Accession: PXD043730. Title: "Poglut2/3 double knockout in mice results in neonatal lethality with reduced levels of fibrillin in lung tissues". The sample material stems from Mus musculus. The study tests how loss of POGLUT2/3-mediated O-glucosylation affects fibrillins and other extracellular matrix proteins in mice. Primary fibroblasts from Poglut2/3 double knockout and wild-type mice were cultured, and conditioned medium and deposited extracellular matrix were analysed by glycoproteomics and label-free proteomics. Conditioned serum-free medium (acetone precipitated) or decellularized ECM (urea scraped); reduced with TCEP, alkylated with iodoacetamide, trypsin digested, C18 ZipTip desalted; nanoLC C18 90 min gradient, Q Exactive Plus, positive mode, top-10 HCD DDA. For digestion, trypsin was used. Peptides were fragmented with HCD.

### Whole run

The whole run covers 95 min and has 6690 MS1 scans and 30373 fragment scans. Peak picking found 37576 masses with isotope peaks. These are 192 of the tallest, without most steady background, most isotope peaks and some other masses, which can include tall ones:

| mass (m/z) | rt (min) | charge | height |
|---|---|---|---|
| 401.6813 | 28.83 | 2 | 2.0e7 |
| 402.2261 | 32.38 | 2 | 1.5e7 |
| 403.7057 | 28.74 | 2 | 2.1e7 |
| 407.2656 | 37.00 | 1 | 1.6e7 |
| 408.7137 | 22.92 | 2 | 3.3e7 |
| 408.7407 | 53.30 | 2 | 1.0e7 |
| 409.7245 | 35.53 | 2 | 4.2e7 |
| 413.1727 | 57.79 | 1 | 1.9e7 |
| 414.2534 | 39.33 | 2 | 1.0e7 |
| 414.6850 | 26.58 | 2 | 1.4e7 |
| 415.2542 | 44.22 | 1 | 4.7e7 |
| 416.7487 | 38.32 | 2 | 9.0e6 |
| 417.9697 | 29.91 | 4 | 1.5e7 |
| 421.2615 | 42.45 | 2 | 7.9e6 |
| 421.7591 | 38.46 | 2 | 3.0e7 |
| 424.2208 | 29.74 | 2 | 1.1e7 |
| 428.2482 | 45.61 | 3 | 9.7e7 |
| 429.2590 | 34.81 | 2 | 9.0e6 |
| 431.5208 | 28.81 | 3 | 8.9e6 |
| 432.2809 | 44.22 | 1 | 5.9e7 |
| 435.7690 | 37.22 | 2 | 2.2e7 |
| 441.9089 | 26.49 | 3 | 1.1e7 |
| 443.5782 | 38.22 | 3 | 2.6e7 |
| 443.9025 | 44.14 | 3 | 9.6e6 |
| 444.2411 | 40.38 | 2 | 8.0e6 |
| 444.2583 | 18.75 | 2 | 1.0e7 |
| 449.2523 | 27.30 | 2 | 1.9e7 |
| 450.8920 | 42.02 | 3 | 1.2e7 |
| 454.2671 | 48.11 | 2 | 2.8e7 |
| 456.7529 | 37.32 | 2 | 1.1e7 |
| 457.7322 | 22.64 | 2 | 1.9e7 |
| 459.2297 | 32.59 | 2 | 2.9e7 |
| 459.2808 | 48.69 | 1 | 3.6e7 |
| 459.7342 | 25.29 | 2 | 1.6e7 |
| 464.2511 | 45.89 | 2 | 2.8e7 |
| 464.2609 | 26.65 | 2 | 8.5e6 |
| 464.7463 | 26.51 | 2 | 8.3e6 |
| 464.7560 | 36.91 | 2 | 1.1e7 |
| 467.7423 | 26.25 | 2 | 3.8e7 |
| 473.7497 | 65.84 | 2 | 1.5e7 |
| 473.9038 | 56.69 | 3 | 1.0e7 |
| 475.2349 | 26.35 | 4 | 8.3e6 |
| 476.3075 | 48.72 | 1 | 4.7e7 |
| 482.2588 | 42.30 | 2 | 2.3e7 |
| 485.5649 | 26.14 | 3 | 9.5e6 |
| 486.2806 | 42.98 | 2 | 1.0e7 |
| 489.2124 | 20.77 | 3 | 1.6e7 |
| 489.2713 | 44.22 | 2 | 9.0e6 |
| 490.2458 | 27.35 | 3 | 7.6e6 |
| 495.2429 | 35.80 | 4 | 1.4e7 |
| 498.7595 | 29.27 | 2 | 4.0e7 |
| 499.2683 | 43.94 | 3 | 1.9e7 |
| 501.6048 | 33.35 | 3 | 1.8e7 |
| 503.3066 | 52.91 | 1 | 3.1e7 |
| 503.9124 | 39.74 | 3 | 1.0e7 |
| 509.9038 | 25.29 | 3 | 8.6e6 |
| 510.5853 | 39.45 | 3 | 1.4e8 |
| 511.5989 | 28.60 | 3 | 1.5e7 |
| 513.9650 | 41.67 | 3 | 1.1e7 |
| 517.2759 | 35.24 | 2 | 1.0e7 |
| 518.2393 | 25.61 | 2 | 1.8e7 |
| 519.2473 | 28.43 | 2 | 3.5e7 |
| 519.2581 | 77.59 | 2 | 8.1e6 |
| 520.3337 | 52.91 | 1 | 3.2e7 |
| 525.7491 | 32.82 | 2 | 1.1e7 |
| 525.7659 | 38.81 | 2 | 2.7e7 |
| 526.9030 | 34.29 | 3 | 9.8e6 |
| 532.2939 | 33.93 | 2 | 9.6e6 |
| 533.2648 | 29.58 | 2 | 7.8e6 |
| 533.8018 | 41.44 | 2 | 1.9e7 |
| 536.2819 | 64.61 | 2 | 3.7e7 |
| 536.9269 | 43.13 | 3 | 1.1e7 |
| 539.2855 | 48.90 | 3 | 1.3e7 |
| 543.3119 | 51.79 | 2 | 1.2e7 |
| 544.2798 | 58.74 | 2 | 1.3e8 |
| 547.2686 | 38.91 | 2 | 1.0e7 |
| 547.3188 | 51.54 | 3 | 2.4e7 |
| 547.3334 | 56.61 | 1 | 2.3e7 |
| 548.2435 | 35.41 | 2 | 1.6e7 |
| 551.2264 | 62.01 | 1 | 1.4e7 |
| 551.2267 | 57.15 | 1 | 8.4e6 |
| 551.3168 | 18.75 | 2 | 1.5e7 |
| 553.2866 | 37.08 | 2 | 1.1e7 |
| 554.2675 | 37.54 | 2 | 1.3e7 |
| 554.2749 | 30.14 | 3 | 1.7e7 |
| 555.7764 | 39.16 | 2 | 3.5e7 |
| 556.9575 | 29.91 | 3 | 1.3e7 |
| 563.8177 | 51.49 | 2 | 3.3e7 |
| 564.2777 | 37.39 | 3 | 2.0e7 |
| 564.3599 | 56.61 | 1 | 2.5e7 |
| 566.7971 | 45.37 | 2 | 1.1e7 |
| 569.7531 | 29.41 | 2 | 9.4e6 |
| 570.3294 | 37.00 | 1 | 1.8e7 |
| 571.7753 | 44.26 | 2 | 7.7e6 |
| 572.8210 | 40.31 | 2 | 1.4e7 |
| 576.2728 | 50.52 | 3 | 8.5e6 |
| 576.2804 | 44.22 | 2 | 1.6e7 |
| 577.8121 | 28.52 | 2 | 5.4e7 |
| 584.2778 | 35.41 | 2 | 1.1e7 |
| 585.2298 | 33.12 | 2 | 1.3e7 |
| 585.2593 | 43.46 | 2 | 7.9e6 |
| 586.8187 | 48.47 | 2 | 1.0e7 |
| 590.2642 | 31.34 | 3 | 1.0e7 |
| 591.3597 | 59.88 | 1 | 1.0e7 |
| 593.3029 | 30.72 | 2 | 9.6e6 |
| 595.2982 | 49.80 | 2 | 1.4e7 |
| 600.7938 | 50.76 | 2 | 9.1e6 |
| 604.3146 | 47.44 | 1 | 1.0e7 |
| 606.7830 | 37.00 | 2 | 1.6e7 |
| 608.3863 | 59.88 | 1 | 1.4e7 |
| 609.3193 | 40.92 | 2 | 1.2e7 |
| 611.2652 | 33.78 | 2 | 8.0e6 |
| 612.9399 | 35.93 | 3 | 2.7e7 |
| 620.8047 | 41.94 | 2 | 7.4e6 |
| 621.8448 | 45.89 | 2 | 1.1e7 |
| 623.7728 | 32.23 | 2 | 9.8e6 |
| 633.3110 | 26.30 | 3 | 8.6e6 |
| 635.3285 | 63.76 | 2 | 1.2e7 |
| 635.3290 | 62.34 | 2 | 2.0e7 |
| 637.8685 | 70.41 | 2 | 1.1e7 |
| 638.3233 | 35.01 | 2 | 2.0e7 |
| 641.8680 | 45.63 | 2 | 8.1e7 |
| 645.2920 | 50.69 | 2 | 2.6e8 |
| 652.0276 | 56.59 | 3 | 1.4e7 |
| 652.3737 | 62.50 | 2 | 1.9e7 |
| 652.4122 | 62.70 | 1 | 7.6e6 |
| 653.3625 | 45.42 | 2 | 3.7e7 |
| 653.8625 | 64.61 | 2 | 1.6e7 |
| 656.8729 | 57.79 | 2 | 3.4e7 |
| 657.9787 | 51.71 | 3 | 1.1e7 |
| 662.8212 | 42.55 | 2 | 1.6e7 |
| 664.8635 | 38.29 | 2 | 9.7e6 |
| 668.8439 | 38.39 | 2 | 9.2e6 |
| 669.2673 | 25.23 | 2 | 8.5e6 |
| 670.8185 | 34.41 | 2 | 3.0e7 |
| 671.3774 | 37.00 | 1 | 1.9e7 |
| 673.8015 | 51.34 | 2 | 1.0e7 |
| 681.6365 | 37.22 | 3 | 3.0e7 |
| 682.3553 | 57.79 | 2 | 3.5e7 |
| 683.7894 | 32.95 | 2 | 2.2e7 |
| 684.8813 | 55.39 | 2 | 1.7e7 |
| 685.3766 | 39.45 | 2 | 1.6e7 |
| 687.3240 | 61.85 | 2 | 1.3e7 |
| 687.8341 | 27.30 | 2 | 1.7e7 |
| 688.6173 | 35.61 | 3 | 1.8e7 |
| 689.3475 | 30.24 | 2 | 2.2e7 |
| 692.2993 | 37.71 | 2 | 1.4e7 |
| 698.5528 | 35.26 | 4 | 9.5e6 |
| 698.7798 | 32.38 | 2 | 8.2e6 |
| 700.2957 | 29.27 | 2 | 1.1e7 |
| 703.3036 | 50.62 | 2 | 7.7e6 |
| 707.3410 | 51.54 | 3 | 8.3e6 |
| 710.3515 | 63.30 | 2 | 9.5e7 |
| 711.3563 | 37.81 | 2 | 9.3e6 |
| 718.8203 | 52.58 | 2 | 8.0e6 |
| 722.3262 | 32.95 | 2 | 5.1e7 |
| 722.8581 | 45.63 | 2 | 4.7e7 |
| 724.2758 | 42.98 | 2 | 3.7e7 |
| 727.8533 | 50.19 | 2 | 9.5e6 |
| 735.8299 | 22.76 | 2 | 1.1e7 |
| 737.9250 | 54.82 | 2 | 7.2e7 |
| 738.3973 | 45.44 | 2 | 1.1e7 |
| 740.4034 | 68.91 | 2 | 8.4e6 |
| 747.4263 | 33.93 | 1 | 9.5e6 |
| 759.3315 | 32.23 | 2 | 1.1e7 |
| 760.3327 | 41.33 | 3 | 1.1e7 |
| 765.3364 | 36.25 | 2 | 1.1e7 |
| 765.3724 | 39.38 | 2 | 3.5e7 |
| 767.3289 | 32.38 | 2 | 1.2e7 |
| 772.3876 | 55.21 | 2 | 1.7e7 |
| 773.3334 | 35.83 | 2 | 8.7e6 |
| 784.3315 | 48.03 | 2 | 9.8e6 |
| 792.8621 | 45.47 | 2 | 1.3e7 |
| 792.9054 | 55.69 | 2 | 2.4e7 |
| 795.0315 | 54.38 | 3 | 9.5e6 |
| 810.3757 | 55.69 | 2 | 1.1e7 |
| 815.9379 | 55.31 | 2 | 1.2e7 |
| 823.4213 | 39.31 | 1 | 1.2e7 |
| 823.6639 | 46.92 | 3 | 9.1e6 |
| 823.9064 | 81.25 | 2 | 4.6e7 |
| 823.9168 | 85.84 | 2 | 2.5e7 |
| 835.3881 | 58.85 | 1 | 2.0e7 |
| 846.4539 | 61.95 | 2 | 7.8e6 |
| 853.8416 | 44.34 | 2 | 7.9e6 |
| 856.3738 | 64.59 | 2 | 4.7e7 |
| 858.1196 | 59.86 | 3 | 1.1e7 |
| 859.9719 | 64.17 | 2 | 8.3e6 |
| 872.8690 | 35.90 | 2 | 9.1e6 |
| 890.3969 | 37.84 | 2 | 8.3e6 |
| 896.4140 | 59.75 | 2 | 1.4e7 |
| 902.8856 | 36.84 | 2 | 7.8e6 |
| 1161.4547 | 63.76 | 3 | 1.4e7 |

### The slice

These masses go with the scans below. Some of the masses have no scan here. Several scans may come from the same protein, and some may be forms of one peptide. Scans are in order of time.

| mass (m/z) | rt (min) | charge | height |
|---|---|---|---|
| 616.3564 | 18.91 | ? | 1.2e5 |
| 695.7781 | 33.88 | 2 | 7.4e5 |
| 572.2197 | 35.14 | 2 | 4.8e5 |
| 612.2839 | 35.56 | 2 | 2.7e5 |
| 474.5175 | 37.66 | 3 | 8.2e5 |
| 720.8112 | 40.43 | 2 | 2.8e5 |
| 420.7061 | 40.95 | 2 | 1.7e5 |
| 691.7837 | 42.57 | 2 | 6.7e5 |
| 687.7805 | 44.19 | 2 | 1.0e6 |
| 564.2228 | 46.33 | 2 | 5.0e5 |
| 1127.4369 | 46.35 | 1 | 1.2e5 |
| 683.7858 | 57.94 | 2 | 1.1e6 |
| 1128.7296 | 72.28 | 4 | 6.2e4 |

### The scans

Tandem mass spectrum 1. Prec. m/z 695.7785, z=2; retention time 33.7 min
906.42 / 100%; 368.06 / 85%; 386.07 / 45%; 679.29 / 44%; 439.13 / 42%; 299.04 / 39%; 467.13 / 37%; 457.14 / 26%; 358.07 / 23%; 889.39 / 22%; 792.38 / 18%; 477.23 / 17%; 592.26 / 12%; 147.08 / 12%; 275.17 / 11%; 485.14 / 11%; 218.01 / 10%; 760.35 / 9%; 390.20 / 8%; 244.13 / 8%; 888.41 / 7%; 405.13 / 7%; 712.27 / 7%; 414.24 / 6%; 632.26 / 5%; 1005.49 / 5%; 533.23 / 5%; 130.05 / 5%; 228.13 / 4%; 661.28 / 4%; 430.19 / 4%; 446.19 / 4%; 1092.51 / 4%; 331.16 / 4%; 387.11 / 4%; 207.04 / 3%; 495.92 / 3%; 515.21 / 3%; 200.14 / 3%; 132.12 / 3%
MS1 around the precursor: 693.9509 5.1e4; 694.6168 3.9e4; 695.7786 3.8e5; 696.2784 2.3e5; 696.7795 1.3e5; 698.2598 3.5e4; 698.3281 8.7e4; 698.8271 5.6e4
Peak labels:
- 147.08: y1 +Q
- 275.17: y2 +K
- 390.20: y3 +D
- 477.23: y4 +S
- 592.26: y5 +D
- 679.29: y6 +S
- 792.38: y7 +L
- 906.42: y8 +N
- 1005.49: y9 +V
- 1092.51: y10 +S
- 299.04: b2 +C[+47.9847]M[+15.9949]
- 386.07: b3 +S
- 485.14: b4 +V
- 712.27: b6 +NL
- 130.05: y1-NH3
- 661.28: y6-H2O
- 888.41: y8-H2O
- 889.39: y8-NH3
- 368.06: b3-H2O
- 467.13: b4-H2O
- 358.07: a3
- 457.14: a4
- 200.14: NL-CO internal
- 228.13: NL internal
- 244.13: DK internal
- 331.16: SDK internal
- 405.13: SDSD internal
- 414.24: SVNL internal
- 430.19: NLSD internal
Candidates, best first: {"C[+47.9847]M[+15.9949]SVNLSDSDKQ": "90%"}

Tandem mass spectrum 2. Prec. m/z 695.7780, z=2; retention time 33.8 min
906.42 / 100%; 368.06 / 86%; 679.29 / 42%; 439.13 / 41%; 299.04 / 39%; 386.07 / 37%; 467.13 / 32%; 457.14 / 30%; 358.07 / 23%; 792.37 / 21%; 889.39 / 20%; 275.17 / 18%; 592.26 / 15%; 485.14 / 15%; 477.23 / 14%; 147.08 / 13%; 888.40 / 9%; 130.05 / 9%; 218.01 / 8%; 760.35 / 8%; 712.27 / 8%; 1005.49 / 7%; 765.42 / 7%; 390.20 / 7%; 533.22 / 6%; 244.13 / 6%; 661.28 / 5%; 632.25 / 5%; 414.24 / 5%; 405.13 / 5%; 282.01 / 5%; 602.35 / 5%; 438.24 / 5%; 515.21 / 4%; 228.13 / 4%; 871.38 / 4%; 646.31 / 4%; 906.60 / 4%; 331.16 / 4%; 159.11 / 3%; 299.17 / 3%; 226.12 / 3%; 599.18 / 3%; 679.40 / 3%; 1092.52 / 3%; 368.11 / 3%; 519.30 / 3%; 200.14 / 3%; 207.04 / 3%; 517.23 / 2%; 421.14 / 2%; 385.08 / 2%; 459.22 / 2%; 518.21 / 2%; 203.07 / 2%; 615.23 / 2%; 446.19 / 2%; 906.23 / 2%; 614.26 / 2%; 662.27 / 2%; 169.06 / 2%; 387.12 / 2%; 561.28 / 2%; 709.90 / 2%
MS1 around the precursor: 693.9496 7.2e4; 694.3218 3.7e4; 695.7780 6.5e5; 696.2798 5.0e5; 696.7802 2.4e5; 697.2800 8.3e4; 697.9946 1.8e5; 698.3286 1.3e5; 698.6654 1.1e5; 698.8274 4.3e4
Same precursor as scan 1 and at about the same time. Shared peaks include that scan's y3, y4, y5, y6, y7, y8, y9 and y10.
Peak labels:
- 147.08: y1 +Q
- 275.17: y2 +K
- 390.20: y3 +D
- 477.23: y4 +S
- 592.26: y5 +D
- 679.29: y6 +S
- 792.37: y7 +L
- 906.42: y8 +N
- 1005.49: y9 +V
- 1092.52: y10 +S
- 299.04: b2 +C[+47.9847]M[+15.9949]
- 386.07: b3 +S
- 485.14: b4 +V
- 599.18: b5 +N
- 712.27: b6 +L
- 130.05: y1-NH3
- 459.22: y4-H2O
- 661.28: y6-H2O
- 662.27: y6-NH3
- 888.40: y8-H2O
- 889.39: y8-NH3
- 368.06: b3-H2O
- 421.14: b4-CH4SO
- 467.13: b4-H2O
- 358.07: a3
- 457.14: a4
- 200.14: NL-CO internal
- 203.07: SD internal
- 228.13: NL internal
- 244.13: DK internal
- 405.13: SDSD internal
- 414.24: SVNL internal
- 446.19: DSDK internal
Candidates, best first: {"C[+47.9847]M[+15.9949]SVNLSDSDKQ": "90%"}

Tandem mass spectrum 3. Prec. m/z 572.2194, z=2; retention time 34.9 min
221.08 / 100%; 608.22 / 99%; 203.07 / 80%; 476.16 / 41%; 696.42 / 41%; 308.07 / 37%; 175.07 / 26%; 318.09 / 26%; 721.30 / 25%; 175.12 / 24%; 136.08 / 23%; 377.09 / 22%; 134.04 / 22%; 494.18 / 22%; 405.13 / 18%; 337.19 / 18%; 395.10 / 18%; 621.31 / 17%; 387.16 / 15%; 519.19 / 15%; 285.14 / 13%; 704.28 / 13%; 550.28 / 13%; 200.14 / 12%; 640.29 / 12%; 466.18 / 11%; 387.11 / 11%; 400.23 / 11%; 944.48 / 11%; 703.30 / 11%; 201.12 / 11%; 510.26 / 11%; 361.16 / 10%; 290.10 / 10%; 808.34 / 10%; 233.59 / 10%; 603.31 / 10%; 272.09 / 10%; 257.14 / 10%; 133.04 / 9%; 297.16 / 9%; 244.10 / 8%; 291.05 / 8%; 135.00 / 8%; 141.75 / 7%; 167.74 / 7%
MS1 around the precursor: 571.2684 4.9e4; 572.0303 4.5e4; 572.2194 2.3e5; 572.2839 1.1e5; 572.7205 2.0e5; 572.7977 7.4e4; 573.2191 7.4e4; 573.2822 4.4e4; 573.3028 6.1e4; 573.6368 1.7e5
Peak labels:
- 134.04: y1 +D
- 221.08: y2 +S
- 308.07: b2 +C[+57.0215]M[+15.9949]
- 395.10: b3 +S
- 494.18: b4 +V
- 608.22: b5 +N
- 721.30: b6 +L
- 808.34: b7 +S
- 203.07: y2-H2O
- 318.09: y3-H2O
- 405.13: y4-H2O
- 377.09: b3-H2O
- 476.16: b4-H2O
- 703.30: b6-H2O
- 704.28: b6-NH3
- 133.04: a1
- 466.18: a4
- 201.12: LS internal
- 272.09: SDS-H2O internal
- 290.10: SDS internal
Candidates, best first: {"C[+57.0215]M[+15.9949]SVNLSDSD": "99%"}

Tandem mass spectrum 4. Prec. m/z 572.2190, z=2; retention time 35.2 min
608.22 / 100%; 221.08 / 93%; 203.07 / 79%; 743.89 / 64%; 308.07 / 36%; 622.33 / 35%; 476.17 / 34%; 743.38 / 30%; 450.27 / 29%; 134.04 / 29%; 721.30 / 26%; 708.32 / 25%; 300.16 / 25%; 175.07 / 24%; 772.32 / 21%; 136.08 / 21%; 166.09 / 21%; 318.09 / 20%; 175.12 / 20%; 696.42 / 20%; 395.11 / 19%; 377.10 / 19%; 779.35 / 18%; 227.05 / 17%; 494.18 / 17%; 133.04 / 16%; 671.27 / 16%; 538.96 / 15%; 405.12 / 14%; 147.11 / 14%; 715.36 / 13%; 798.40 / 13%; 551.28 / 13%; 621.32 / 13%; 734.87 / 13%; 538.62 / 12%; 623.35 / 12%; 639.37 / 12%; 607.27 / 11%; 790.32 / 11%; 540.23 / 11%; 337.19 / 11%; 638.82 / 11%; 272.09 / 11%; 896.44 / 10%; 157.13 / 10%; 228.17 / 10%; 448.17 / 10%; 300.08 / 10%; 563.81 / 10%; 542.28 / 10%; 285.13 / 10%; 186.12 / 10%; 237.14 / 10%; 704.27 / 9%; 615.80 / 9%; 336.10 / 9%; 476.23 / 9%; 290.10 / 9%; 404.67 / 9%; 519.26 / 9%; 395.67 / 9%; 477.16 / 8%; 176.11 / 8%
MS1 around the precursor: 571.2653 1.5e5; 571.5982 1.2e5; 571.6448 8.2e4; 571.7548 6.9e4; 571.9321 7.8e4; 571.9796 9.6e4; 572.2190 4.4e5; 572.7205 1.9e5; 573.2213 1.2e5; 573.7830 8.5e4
Same precursor as scan 3 and at about the same time. Recurring here: that scan's b2, b3, b4, b5, b6, y1 and y2.
Peak labels:
- 134.04: y1 +D
- 221.08: y2 +S
- 336.10: y3 +D
- 308.07: b2 +C[+57.0215]M[+15.9949]
- 395.11: b3 +S
- 494.18: b4 +V
- 608.22: b5 +N
- 721.30: b6 +L
- 203.07: y2-H2O
- 318.09: y3-H2O
- 405.12: y4-H2O
- 377.10: b3-H2O
- 476.17: b4-H2O
- 704.27: b6-NH3
- 790.32: b7-H2O
- 133.04: a1
- 272.09: SDS-H2O internal
- 290.10: SDS internal
Candidates, best first: {"C[+57.0215]M[+15.9949]SVNLSDSD": "99%"}

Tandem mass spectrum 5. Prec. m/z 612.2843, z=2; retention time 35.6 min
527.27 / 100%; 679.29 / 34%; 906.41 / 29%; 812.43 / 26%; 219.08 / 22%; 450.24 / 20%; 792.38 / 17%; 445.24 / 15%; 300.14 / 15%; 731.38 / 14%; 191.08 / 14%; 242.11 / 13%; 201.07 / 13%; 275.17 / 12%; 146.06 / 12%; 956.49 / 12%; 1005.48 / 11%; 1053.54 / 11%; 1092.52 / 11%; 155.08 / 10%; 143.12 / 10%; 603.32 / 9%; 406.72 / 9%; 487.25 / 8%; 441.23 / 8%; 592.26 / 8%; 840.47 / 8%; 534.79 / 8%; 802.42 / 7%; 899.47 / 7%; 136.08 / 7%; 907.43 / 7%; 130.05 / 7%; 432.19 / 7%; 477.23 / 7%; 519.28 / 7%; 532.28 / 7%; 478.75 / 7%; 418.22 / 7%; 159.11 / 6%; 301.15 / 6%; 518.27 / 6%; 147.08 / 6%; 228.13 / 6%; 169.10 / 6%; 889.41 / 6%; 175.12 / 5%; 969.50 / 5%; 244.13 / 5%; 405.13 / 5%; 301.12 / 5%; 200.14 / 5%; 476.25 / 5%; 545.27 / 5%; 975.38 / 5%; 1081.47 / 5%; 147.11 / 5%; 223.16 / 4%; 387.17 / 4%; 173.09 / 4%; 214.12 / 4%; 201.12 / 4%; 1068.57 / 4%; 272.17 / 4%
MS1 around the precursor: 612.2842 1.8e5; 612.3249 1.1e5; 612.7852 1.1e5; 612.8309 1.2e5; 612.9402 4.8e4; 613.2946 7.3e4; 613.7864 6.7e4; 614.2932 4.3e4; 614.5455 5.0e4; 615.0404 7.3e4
Compared with scan 2, this peptide measures about 166.99 Da lighter. Shared peaks include that scan's y2, y4, y5, y6, y7, y8, y9 and y10. Shifted by that mass: that scan's b3 to 219.08 (b2 here), b5 to 432.19 (b4 here), b6 to 545.27 (b5 here).
Peak labels:
- 147.08: y1 +Q
- 275.17: y2 +K
- 477.23: y4 +SD
- 592.26: y5 +D
- 679.29: y6 +S
- 792.38: y7 +L
- 906.41: y8 +N
- 1005.48: y9 +V
- 1092.52: y10 +S
- 219.08: b2 +MS
- 432.19: b4 +VN
- 545.27: b5 +L
- 130.05: y1-NH3
- 201.07: b2-H2O
- 300.14: b3-H2O
- 191.08: a2
- 200.14: NL-CO internal
- 201.12: LS internal
- 214.12: VN internal
- 228.13: NL internal
- 244.13: DK internal
- 301.15: SVN internal
Candidates, best first: {"MSVNLSDSDKQ": "99%"}

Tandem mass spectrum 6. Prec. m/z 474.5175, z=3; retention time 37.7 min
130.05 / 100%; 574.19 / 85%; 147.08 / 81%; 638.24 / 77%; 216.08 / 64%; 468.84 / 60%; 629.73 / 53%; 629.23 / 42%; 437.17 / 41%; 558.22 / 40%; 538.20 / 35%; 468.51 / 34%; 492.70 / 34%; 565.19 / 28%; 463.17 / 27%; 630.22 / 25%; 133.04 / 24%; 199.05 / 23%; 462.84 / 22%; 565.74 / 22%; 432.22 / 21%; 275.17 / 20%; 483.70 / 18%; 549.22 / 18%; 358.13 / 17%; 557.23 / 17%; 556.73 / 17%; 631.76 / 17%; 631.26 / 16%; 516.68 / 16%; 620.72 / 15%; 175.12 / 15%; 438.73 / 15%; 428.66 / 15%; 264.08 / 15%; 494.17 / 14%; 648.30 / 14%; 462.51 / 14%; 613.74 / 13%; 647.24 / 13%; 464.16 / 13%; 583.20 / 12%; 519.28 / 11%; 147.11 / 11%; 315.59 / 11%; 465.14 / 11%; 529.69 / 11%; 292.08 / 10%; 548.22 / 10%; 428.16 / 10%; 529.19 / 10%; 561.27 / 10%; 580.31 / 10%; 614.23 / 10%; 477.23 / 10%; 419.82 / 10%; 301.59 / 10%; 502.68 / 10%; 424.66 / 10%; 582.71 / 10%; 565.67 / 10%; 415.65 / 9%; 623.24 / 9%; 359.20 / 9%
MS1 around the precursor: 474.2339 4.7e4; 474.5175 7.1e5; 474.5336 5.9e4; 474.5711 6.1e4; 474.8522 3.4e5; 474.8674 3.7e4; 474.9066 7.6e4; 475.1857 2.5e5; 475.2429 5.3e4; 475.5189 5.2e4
Peak labels: none
Candidates, best first: unidentified

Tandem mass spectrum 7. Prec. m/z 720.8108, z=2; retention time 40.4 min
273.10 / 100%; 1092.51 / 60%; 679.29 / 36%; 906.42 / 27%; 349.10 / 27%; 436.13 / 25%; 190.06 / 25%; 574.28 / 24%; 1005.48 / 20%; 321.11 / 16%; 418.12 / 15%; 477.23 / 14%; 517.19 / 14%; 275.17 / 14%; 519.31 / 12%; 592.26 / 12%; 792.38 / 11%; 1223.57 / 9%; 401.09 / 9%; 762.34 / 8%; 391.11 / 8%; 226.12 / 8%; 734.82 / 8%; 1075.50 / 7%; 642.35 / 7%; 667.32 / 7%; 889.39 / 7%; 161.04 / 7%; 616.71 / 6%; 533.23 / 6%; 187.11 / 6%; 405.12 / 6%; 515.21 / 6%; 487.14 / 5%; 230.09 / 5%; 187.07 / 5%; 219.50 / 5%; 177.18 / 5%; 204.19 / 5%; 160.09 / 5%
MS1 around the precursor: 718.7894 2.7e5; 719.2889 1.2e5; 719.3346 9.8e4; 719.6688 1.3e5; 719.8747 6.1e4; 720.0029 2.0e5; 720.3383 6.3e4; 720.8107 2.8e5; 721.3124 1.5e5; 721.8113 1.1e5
Against scan 5, this peptide measures about 217.05 Da heavier. The peaks in common include that scan's y2, y4, y5, y6, y7, y8, y9 and y10. Moved by the same mass: that scan's b2 to 436.13 (b3 here), b5 to 762.34 (b6 here).
Peak labels:
- 275.17: y2 +KQ
- 477.23: y4 +SD
- 592.26: y5 +D
- 679.29: y6 +S
- 792.38: y7 +L
- 906.42: y8 +N
- 1005.48: y9 +V
- 1092.51: y10 +S
- 1223.57: y11 +M
- 349.10: b2 +[+57.0215]-C[+57.0215]M
- 436.13: b3 +S
- 762.34: b6 +VNL
- 889.39: y8-NH3
- 1075.50: y10-NH3
- 418.12: b3-H2O
- 517.19: b4-H2O
- 190.06: a1
- 321.11: a2
- 187.11: SV internal
- 405.12: SDSD internal
Candidates, best first: {"[+57.0215]-C[+57.0215]MSVNLSDSDKQ": "70%"}

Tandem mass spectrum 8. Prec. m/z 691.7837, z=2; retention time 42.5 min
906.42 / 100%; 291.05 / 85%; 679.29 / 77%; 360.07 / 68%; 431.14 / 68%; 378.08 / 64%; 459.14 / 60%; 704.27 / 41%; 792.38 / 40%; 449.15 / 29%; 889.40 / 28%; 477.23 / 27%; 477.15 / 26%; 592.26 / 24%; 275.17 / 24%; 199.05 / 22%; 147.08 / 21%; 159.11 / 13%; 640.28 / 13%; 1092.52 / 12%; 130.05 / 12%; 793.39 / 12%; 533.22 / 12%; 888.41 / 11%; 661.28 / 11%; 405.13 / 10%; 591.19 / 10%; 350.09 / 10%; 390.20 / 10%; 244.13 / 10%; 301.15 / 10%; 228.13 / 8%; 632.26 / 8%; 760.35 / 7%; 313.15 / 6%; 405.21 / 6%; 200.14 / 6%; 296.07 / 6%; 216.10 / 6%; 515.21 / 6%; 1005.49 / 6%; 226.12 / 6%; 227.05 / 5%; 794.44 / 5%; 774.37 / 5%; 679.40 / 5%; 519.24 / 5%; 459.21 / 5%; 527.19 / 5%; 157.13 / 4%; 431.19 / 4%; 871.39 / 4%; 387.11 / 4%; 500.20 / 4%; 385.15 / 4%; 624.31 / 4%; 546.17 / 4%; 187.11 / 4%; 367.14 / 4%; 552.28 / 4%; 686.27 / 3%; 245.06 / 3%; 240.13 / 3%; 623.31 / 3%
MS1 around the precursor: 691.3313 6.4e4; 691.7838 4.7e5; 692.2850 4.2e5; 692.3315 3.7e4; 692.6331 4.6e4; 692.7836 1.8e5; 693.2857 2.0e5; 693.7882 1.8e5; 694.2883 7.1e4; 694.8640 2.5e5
Against scan 2, this peptide measures about 7.99 Da lighter. Recurring here: that scan's y3, y4, y5, y6, y7, y8, y9 and y10. Shifted by that mass: scan 2's b2 to 291.05, b3 to 378.08, b4 to 477.15, b5 to 591.19, b6 to 704.27.
Peak labels:
- 147.08: y1 +Q
- 275.17: y2 +K
- 390.20: y3 +D
- 477.23: y4 +S
- 592.26: y5 +D
- 679.29: y6 +S
- 792.38: y7 +L
- 906.42: y8 +N
- 1005.49: y9 +V
- 1092.52: y10 +S
- 291.05: b2 +C[+39.9949]M[+15.9949]
- 378.08: b3 +S
- 477.15: b4 +V
- 591.19: b5 +N
- 704.27: b6 +L
- 130.05: y1-NH3
- 661.28: y6-H2O
- 774.37: y7-H2O
- 888.41: y8-H2O
- 889.40: y8-NH3
- 227.05: b2-CH4SO
- 360.07: b3-H2O
- 459.14: b4-H2O
- 527.19: b5-CH4SO
- 640.28: b6-CH4SO
- 686.27: b6-H2O
- 350.09: a3
- 449.15: a4
- 159.11: SV-CO internal
- 187.11: SV internal
- 200.14: NL-CO internal
- 228.13: NL internal
- 244.13: DK internal
- 301.15: SVN internal
- 405.13: SDSD internal
Candidates, best first: {"C[+39.9949]M[+15.9949]SVNLSDSDKQ": "90%"}

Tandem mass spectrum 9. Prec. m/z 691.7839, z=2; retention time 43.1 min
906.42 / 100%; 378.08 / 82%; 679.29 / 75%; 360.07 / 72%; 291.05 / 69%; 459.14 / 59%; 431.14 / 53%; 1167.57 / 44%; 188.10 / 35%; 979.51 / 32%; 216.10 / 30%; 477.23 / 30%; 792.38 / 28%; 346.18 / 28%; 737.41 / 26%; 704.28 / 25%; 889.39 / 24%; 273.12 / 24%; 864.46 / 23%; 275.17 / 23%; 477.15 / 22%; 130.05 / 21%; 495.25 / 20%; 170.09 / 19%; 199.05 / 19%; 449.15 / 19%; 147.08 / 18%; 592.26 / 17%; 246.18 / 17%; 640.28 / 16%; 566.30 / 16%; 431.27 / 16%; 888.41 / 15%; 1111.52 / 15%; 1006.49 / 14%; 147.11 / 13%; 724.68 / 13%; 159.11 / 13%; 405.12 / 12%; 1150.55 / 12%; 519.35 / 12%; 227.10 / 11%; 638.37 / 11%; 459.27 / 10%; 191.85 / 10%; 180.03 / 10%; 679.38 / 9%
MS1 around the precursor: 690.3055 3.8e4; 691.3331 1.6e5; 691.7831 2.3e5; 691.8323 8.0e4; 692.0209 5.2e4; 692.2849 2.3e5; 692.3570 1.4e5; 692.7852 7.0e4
Same precursor as scan 8. Shared peaks include scan 8's b6, y1, y2, y4, y5, y6, y7 and y8.
Peak labels:
- 147.08: y1 +Q
- 275.17: y2 +K
- 477.23: y4 +SD
- 592.26: y5 +D
- 679.29: y6 +S
- 792.38: y7 +L
- 906.42: y8 +N
- 291.05: b2 +C[+39.9949]M[+15.9949]
- 378.08: b3 +S
- 477.15: b4 +V
- 704.28: b6 +NL
- 130.05: y1-NH3
- 888.41: y8-H2O
- 889.39: y8-NH3
- 360.07: b3-H2O
- 459.14: b4-H2O
- 640.28: b6-CH4SO
- 449.15: a4
- 405.12: SDSD internal
Candidates, best first: {"C[+39.9949]M[+15.9949]SVNLSDSDKQ": "75%"}

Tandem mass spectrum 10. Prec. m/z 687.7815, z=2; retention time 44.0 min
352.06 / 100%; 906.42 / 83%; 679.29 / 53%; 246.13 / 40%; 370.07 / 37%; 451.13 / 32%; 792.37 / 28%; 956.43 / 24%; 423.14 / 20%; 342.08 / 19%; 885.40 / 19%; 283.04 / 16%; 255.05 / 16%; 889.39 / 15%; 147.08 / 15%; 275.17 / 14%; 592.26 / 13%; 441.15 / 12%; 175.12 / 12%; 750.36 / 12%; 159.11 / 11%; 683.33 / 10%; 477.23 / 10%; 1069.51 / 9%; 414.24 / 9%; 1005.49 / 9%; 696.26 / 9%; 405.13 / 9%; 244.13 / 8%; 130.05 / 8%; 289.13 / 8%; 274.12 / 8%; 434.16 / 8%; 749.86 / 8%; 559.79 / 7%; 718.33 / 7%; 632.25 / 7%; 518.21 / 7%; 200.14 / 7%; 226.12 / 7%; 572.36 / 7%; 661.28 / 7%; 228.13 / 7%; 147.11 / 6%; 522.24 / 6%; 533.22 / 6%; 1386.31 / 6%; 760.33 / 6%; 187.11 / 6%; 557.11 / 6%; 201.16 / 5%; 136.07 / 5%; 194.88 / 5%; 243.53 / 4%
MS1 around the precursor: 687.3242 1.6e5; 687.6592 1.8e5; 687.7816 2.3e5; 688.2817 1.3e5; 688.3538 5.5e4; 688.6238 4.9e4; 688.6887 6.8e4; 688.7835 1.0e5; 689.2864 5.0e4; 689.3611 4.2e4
Against scan 2, the neutral mass is about 15.99 Da lighter. Shared peaks include that scan's y1, y2, y4, y5, y6, y7 and y8. Shifted by that mass: scan 2's b2 to 283.04, b3 to 370.07, b6 to 696.26.
Peak labels:
- 147.08: y1 +Q
- 275.17: y2 +K
- 477.23: y4 +SD
- 592.26: y5 +D
- 679.29: y6 +S
- 792.37: y7 +L
- 906.42: y8 +N
- 283.04: b2 +C[+47.9847]M
- 370.07: b3 +S
- 696.26: b6 +VNL
- 130.05: y1-NH3
- 661.28: y6-H2O
- 889.39: y8-NH3
- 352.06: b3-H2O
- 451.13: b4-H2O
- 255.05: a2
- 342.08: a3
- 159.11: SV-CO internal
- 187.11: SV internal
- 200.14: NL-CO internal
- 228.13: NL internal
- 244.13: DK internal
- 405.13: SDSD internal
- 414.24: SVNL internal
Candidates, best first: {"C[+47.9847]MSVNLSDSDKQ": "90%"}

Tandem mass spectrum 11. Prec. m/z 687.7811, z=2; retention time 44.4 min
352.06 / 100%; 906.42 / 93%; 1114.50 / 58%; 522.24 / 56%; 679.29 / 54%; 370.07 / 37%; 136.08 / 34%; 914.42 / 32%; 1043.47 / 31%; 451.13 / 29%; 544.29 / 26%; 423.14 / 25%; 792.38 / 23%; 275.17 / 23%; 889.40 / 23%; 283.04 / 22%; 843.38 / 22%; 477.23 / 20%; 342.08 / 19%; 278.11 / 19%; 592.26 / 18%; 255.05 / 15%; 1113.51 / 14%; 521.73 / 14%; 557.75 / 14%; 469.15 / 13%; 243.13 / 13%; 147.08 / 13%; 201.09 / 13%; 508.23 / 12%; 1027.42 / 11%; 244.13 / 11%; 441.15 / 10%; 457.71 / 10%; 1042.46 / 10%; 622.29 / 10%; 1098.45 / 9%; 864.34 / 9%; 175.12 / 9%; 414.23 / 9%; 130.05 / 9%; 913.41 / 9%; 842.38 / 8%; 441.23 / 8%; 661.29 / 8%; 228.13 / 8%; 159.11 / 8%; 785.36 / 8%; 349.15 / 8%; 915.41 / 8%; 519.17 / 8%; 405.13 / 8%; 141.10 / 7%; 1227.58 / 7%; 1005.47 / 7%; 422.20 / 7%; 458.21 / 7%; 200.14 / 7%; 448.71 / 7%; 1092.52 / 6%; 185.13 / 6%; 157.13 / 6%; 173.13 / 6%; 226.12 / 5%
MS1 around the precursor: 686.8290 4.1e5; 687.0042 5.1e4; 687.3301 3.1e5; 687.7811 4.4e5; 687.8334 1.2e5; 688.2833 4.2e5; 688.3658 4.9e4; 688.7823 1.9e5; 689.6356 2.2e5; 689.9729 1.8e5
Same precursor as scan 10 and at about the same time. The peaks in common include scan 10's b3, y1, y2, y4, y5, y6, y7 and y8.
Peak labels:
- 147.08: y1 +Q
- 275.17: y2 +K
- 477.23: y4 +SD
- 592.26: y5 +D
- 679.29: y6 +S
- 792.38: y7 +L
- 906.42: y8 +N
- 1005.47: y9 +V
- 1092.52: y10 +S
- 283.04: b2 +C[+47.9847]M
- 370.07: b3 +S
- 469.15: b4 +V
- 130.05: y1-NH3
- 661.29: y6-H2O
- 889.40: y8-NH3
- 352.06: b3-H2O
- 451.13: b4-H2O
- 255.05: a2
- 342.08: a3
- 441.15: a4
- 200.14: NL-CO internal
- 228.13: NL internal
- 244.13: DK internal
- 405.13: SDSD internal
- 414.23: SVNL internal
Candidates, best first: {"C[+47.9847]MSVNLSDSDKQ": "90%"}

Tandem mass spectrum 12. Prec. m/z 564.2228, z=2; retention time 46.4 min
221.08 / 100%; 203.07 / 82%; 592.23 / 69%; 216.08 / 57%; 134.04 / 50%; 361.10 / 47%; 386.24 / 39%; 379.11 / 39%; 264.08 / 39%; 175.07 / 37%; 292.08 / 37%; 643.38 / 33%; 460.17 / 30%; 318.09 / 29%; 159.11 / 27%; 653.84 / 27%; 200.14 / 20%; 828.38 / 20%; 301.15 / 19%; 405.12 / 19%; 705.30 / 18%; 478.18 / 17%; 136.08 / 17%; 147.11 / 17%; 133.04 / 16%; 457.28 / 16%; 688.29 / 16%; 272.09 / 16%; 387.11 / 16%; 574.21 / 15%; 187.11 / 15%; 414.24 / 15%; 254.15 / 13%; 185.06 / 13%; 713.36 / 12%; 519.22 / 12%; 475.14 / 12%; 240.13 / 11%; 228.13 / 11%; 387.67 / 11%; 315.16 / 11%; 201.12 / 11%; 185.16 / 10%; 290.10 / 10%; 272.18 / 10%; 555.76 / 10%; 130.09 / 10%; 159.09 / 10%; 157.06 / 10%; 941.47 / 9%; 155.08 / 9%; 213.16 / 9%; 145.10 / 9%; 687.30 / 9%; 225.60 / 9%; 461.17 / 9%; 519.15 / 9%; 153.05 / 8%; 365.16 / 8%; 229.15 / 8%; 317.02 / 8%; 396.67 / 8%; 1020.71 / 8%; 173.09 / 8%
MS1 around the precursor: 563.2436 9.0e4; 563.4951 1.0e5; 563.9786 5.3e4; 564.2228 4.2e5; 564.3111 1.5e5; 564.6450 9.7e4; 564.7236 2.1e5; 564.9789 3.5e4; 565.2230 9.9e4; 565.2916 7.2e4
Compared with scan 4, the neutral mass is about 15.99 Da lighter. Shared peaks include scan 4's y1 and y2. Shifted by that mass: that scan's b2 to 292.08, b3 to 379.11, b4 to 478.18, b5 to 592.23, b6 to 705.30.
Peak labels:
- 134.04: y1 +D
- 221.08: y2 +S
- 292.08: b2 +C[+57.0215]M
- 379.11: b3 +S
- 478.18: b4 +V
- 592.23: b5 +N
- 705.30: b6 +L
- 203.07: y2-H2O
- 318.09: y3-H2O
- 405.12: y4-H2O
- 361.10: b3-H2O
- 460.17: b4-H2O
- 574.21: b5-H2O
- 687.30: b6-H2O
- 688.29: b6-NH3
- 133.04: a1
- 264.08: a2
- 159.11: SV-CO internal
- 187.11: SV internal
- 200.14: NL-CO internal
- 201.12: LS internal
- 228.13: NL internal
- 272.09: SDS-H2O internal
- 290.10: SDS internal
- 301.15: SVN internal
- 315.16: NLS internal
- 414.24: SVNL internal
Candidates, best first: {"C[+57.0215]MSVNLSDSD": "99%"}

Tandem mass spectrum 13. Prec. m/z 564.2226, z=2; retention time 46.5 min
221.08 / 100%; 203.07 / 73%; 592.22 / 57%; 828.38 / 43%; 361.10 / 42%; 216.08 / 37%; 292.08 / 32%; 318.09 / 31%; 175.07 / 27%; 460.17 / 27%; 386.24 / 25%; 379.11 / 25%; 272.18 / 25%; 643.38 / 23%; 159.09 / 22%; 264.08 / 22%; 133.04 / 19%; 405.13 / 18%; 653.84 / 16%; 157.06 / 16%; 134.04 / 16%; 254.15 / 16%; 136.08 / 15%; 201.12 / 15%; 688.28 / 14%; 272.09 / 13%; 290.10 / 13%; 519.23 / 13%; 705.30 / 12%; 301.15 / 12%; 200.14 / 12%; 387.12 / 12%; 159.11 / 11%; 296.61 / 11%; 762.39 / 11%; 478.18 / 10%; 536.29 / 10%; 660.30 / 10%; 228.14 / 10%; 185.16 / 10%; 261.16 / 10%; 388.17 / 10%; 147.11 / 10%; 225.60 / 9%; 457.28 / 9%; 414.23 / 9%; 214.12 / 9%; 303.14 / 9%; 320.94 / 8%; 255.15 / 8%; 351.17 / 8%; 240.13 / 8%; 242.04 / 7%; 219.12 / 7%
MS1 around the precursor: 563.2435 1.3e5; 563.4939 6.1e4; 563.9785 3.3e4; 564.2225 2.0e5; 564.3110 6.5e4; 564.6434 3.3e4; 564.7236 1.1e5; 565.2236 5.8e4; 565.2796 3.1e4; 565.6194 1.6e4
Same precursor as scan 12 and at about the same time. Recurring here: that scan's b2, b3, b4, b5, b6, y1 and y2.
Peak labels:
- 134.04: y1 +D
- 221.08: y2 +S
- 292.08: b2 +C[+57.0215]M
- 379.11: b3 +S
- 478.18: b4 +V
- 592.22: b5 +N
- 705.30: b6 +L
- 203.07: y2-H2O
- 318.09: y3-H2O
- 405.13: y4-H2O
- 361.10: b3-H2O
- 460.17: b4-H2O
- 688.28: b6-NH3
- 133.04: a1
- 264.08: a2
- 200.14: NL-CO internal
- 201.12: LS internal
- 214.12: VN internal
- 228.14: NL internal
- 272.09: SDS-H2O internal
- 290.10: SDS internal
- 301.15: SVN internal
- 414.23: SVNL internal
Candidates, best first: {"C[+57.0215]MSVNLSDSD": "99%"}

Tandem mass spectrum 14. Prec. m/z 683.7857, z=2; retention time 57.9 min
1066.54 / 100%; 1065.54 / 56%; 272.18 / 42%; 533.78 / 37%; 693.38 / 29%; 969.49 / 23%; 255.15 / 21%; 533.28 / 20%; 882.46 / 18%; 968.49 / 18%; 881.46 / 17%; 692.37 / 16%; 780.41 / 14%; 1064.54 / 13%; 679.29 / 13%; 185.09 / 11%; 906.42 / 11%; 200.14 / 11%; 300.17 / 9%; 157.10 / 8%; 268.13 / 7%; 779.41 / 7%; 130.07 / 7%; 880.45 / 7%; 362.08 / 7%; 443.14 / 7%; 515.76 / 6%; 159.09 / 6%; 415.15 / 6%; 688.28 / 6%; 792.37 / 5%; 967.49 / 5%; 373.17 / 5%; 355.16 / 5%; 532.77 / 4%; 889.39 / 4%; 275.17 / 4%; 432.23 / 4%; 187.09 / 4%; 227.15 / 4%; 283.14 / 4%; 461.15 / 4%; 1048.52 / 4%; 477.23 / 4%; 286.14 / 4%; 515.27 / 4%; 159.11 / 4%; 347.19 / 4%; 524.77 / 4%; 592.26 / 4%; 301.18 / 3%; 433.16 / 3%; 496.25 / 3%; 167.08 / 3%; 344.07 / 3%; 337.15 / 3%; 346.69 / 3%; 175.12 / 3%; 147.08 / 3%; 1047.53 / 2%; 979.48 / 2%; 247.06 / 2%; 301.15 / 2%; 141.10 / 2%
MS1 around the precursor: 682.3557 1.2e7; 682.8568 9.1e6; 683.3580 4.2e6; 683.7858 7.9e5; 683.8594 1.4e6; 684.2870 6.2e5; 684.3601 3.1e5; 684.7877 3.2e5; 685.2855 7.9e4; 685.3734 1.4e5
Peak labels:
- 147.08: y1 +Q
- 275.17: y2 +K
- 477.23: y4 +SD
- 592.26: y5 +D
- 679.29: y6 +S
- 792.37: y7 +L
- 906.42: y8 +N
- 362.08: b3 +C[+39.9949]MS
- 461.15: b4 +V
- 688.28: b6 +NL
- 373.17: y3-NH3
- 889.39: y8-NH3
- 344.07: b3-H2O
- 443.14: b4-H2O
- 247.06: a2
- 433.16: a4
Candidates, best first: {"C[+39.9949]MSVNLSDSDKQ": "40%"}

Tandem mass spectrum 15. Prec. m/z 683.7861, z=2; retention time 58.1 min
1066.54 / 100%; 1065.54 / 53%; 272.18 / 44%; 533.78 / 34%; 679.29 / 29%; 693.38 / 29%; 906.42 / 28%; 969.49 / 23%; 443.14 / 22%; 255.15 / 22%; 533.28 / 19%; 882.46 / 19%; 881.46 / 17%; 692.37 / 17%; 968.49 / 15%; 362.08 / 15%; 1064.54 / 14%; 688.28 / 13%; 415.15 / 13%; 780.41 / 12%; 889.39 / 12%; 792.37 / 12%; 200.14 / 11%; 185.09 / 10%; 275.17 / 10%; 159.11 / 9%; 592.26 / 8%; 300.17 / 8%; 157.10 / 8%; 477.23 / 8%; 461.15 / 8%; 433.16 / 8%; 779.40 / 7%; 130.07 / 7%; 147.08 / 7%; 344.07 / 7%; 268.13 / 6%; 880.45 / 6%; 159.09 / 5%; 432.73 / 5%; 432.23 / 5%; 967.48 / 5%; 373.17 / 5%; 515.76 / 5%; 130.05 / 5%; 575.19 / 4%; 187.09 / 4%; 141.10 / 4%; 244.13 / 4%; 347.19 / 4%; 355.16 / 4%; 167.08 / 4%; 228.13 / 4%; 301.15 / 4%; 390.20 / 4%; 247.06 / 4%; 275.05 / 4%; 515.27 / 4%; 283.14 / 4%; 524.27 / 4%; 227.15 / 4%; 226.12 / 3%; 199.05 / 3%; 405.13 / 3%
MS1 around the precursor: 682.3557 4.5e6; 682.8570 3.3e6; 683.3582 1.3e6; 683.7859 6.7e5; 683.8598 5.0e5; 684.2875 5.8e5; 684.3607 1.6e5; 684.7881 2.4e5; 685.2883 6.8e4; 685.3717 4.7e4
Against scan 8, this peptide measures about 16.00 Da lighter. The peaks in common include that scan's y1, y2, y3, y4, y5, y6, y7 and y8. Shifted by that mass: scan 8's b2 to 275.05, b3 to 362.08, b4 to 461.15, b5 to 575.19, b6 to 688.28.
Peak labels:
- 147.08: y1 +Q
- 275.17: y2 +K
- 390.20: y3 +D
- 477.23: y4 +S
- 592.26: y5 +D
- 679.29: y6 +S
- 792.37: y7 +L
- 906.42: y8 +N
- 275.05: b2 +C[+39.9949]M
- 362.08: b3 +S
- 461.15: b4 +V
- 575.19: b5 +N
- 688.28: b6 +L
- 130.05: y1-NH3
- 373.17: y3-NH3
- 889.39: y8-NH3
- 344.07: b3-H2O
- 443.14: b4-H2O
- 247.06: a2
- 433.16: a4
- 301.15: SVN internal
- 405.13: SDSD internal
Candidates, best first: {"C[+39.9949]MSVNLSDSDKQ": "75%"}

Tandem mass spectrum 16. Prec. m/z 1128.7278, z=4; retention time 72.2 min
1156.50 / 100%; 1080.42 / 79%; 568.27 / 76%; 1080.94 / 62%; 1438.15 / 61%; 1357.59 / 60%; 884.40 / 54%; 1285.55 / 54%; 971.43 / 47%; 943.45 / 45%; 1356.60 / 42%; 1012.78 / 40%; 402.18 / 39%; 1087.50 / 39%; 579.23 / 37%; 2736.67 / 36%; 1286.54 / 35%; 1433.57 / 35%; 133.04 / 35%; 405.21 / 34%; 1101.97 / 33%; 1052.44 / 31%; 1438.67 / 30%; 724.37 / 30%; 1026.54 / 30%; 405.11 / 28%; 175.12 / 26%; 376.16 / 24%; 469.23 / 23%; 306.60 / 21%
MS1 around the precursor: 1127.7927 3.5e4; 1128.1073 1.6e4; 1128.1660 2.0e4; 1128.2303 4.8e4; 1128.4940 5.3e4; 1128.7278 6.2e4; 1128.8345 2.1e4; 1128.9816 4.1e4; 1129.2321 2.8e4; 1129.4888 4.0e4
Peak labels:
- 175.12: y1 +R
- 405.21: y3 +TE
- 568.27: y4 +Y
- 724.37: y6 +GV
- 884.40: y7 +C[+57.0215]
- 971.43: y8 +S
- 1156.50: y10 +GQ
- 1285.55: y11 +E
- 1356.60: y12 +A
- 579.23: b5
- 943.45: b17 2+
- 133.04: imm(C(cam))
- 1357.59: y12 isotope
Candidates, best first: {"ALSM[+15.9949]C[+57.0215]PPSPLGC[+57.0215]ELVKEPGC[+57.0215]GC[+57.0215]C[+57.0215]MTC[+57.0215]ALAEGQSC[+57.0215]GVYTER at M+3": "85%"}

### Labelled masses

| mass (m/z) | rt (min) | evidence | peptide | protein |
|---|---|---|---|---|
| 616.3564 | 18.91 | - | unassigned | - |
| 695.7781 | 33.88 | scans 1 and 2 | C[+47.9847]M[+15.9949]SVNLSDSDKQ | Grem2 |
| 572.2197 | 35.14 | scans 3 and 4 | C[+57.0215]M[+15.9949]SVNLSDSD | Grem2 |
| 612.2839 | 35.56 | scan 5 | MSVNLSDSDKQ | Grem2 |
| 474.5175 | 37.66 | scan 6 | unassigned | - |
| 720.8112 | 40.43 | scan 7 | [+57.0215]-C[+57.0215]MSVNLSDSDKQ (uncertain) | Grem2, if the peptide is right |
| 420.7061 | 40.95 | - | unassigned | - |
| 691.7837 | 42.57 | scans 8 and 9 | C[+39.9949]M[+15.9949]SVNLSDSDKQ | Grem2 |
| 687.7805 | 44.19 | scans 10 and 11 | C[+47.9847]MSVNLSDSDKQ | Grem2 |
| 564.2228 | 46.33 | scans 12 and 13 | C[+57.0215]MSVNLSDSD | Grem2 |
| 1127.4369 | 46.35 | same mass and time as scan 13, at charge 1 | C[+57.0215]MSVNLSDSD | Grem2 |
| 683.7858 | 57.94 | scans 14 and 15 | C[+39.9949]MSVNLSDSDKQ (uncertain) | Grem2, if the peptide is right |
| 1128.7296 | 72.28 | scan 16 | ALSM[+15.9949]C[+57.0215]PPSPLGC[+57.0215]ELVKEPGC[+57.0215]GC[+57.0215]C[+57.0215]MTC[+57.0215]ALAEGQSC[+57.0215]GVYTER at M+3 | Igfbp5 |

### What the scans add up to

- Scans 1, 2, 3, 4, 5, 8, 10, 11, 12 and 13: 3 peptides of Gremlin-2 (Grem2, O88273). These scans cover residues 157-168 of its 168 residues. Scans 7, 9, 14 and 15 may belong here too.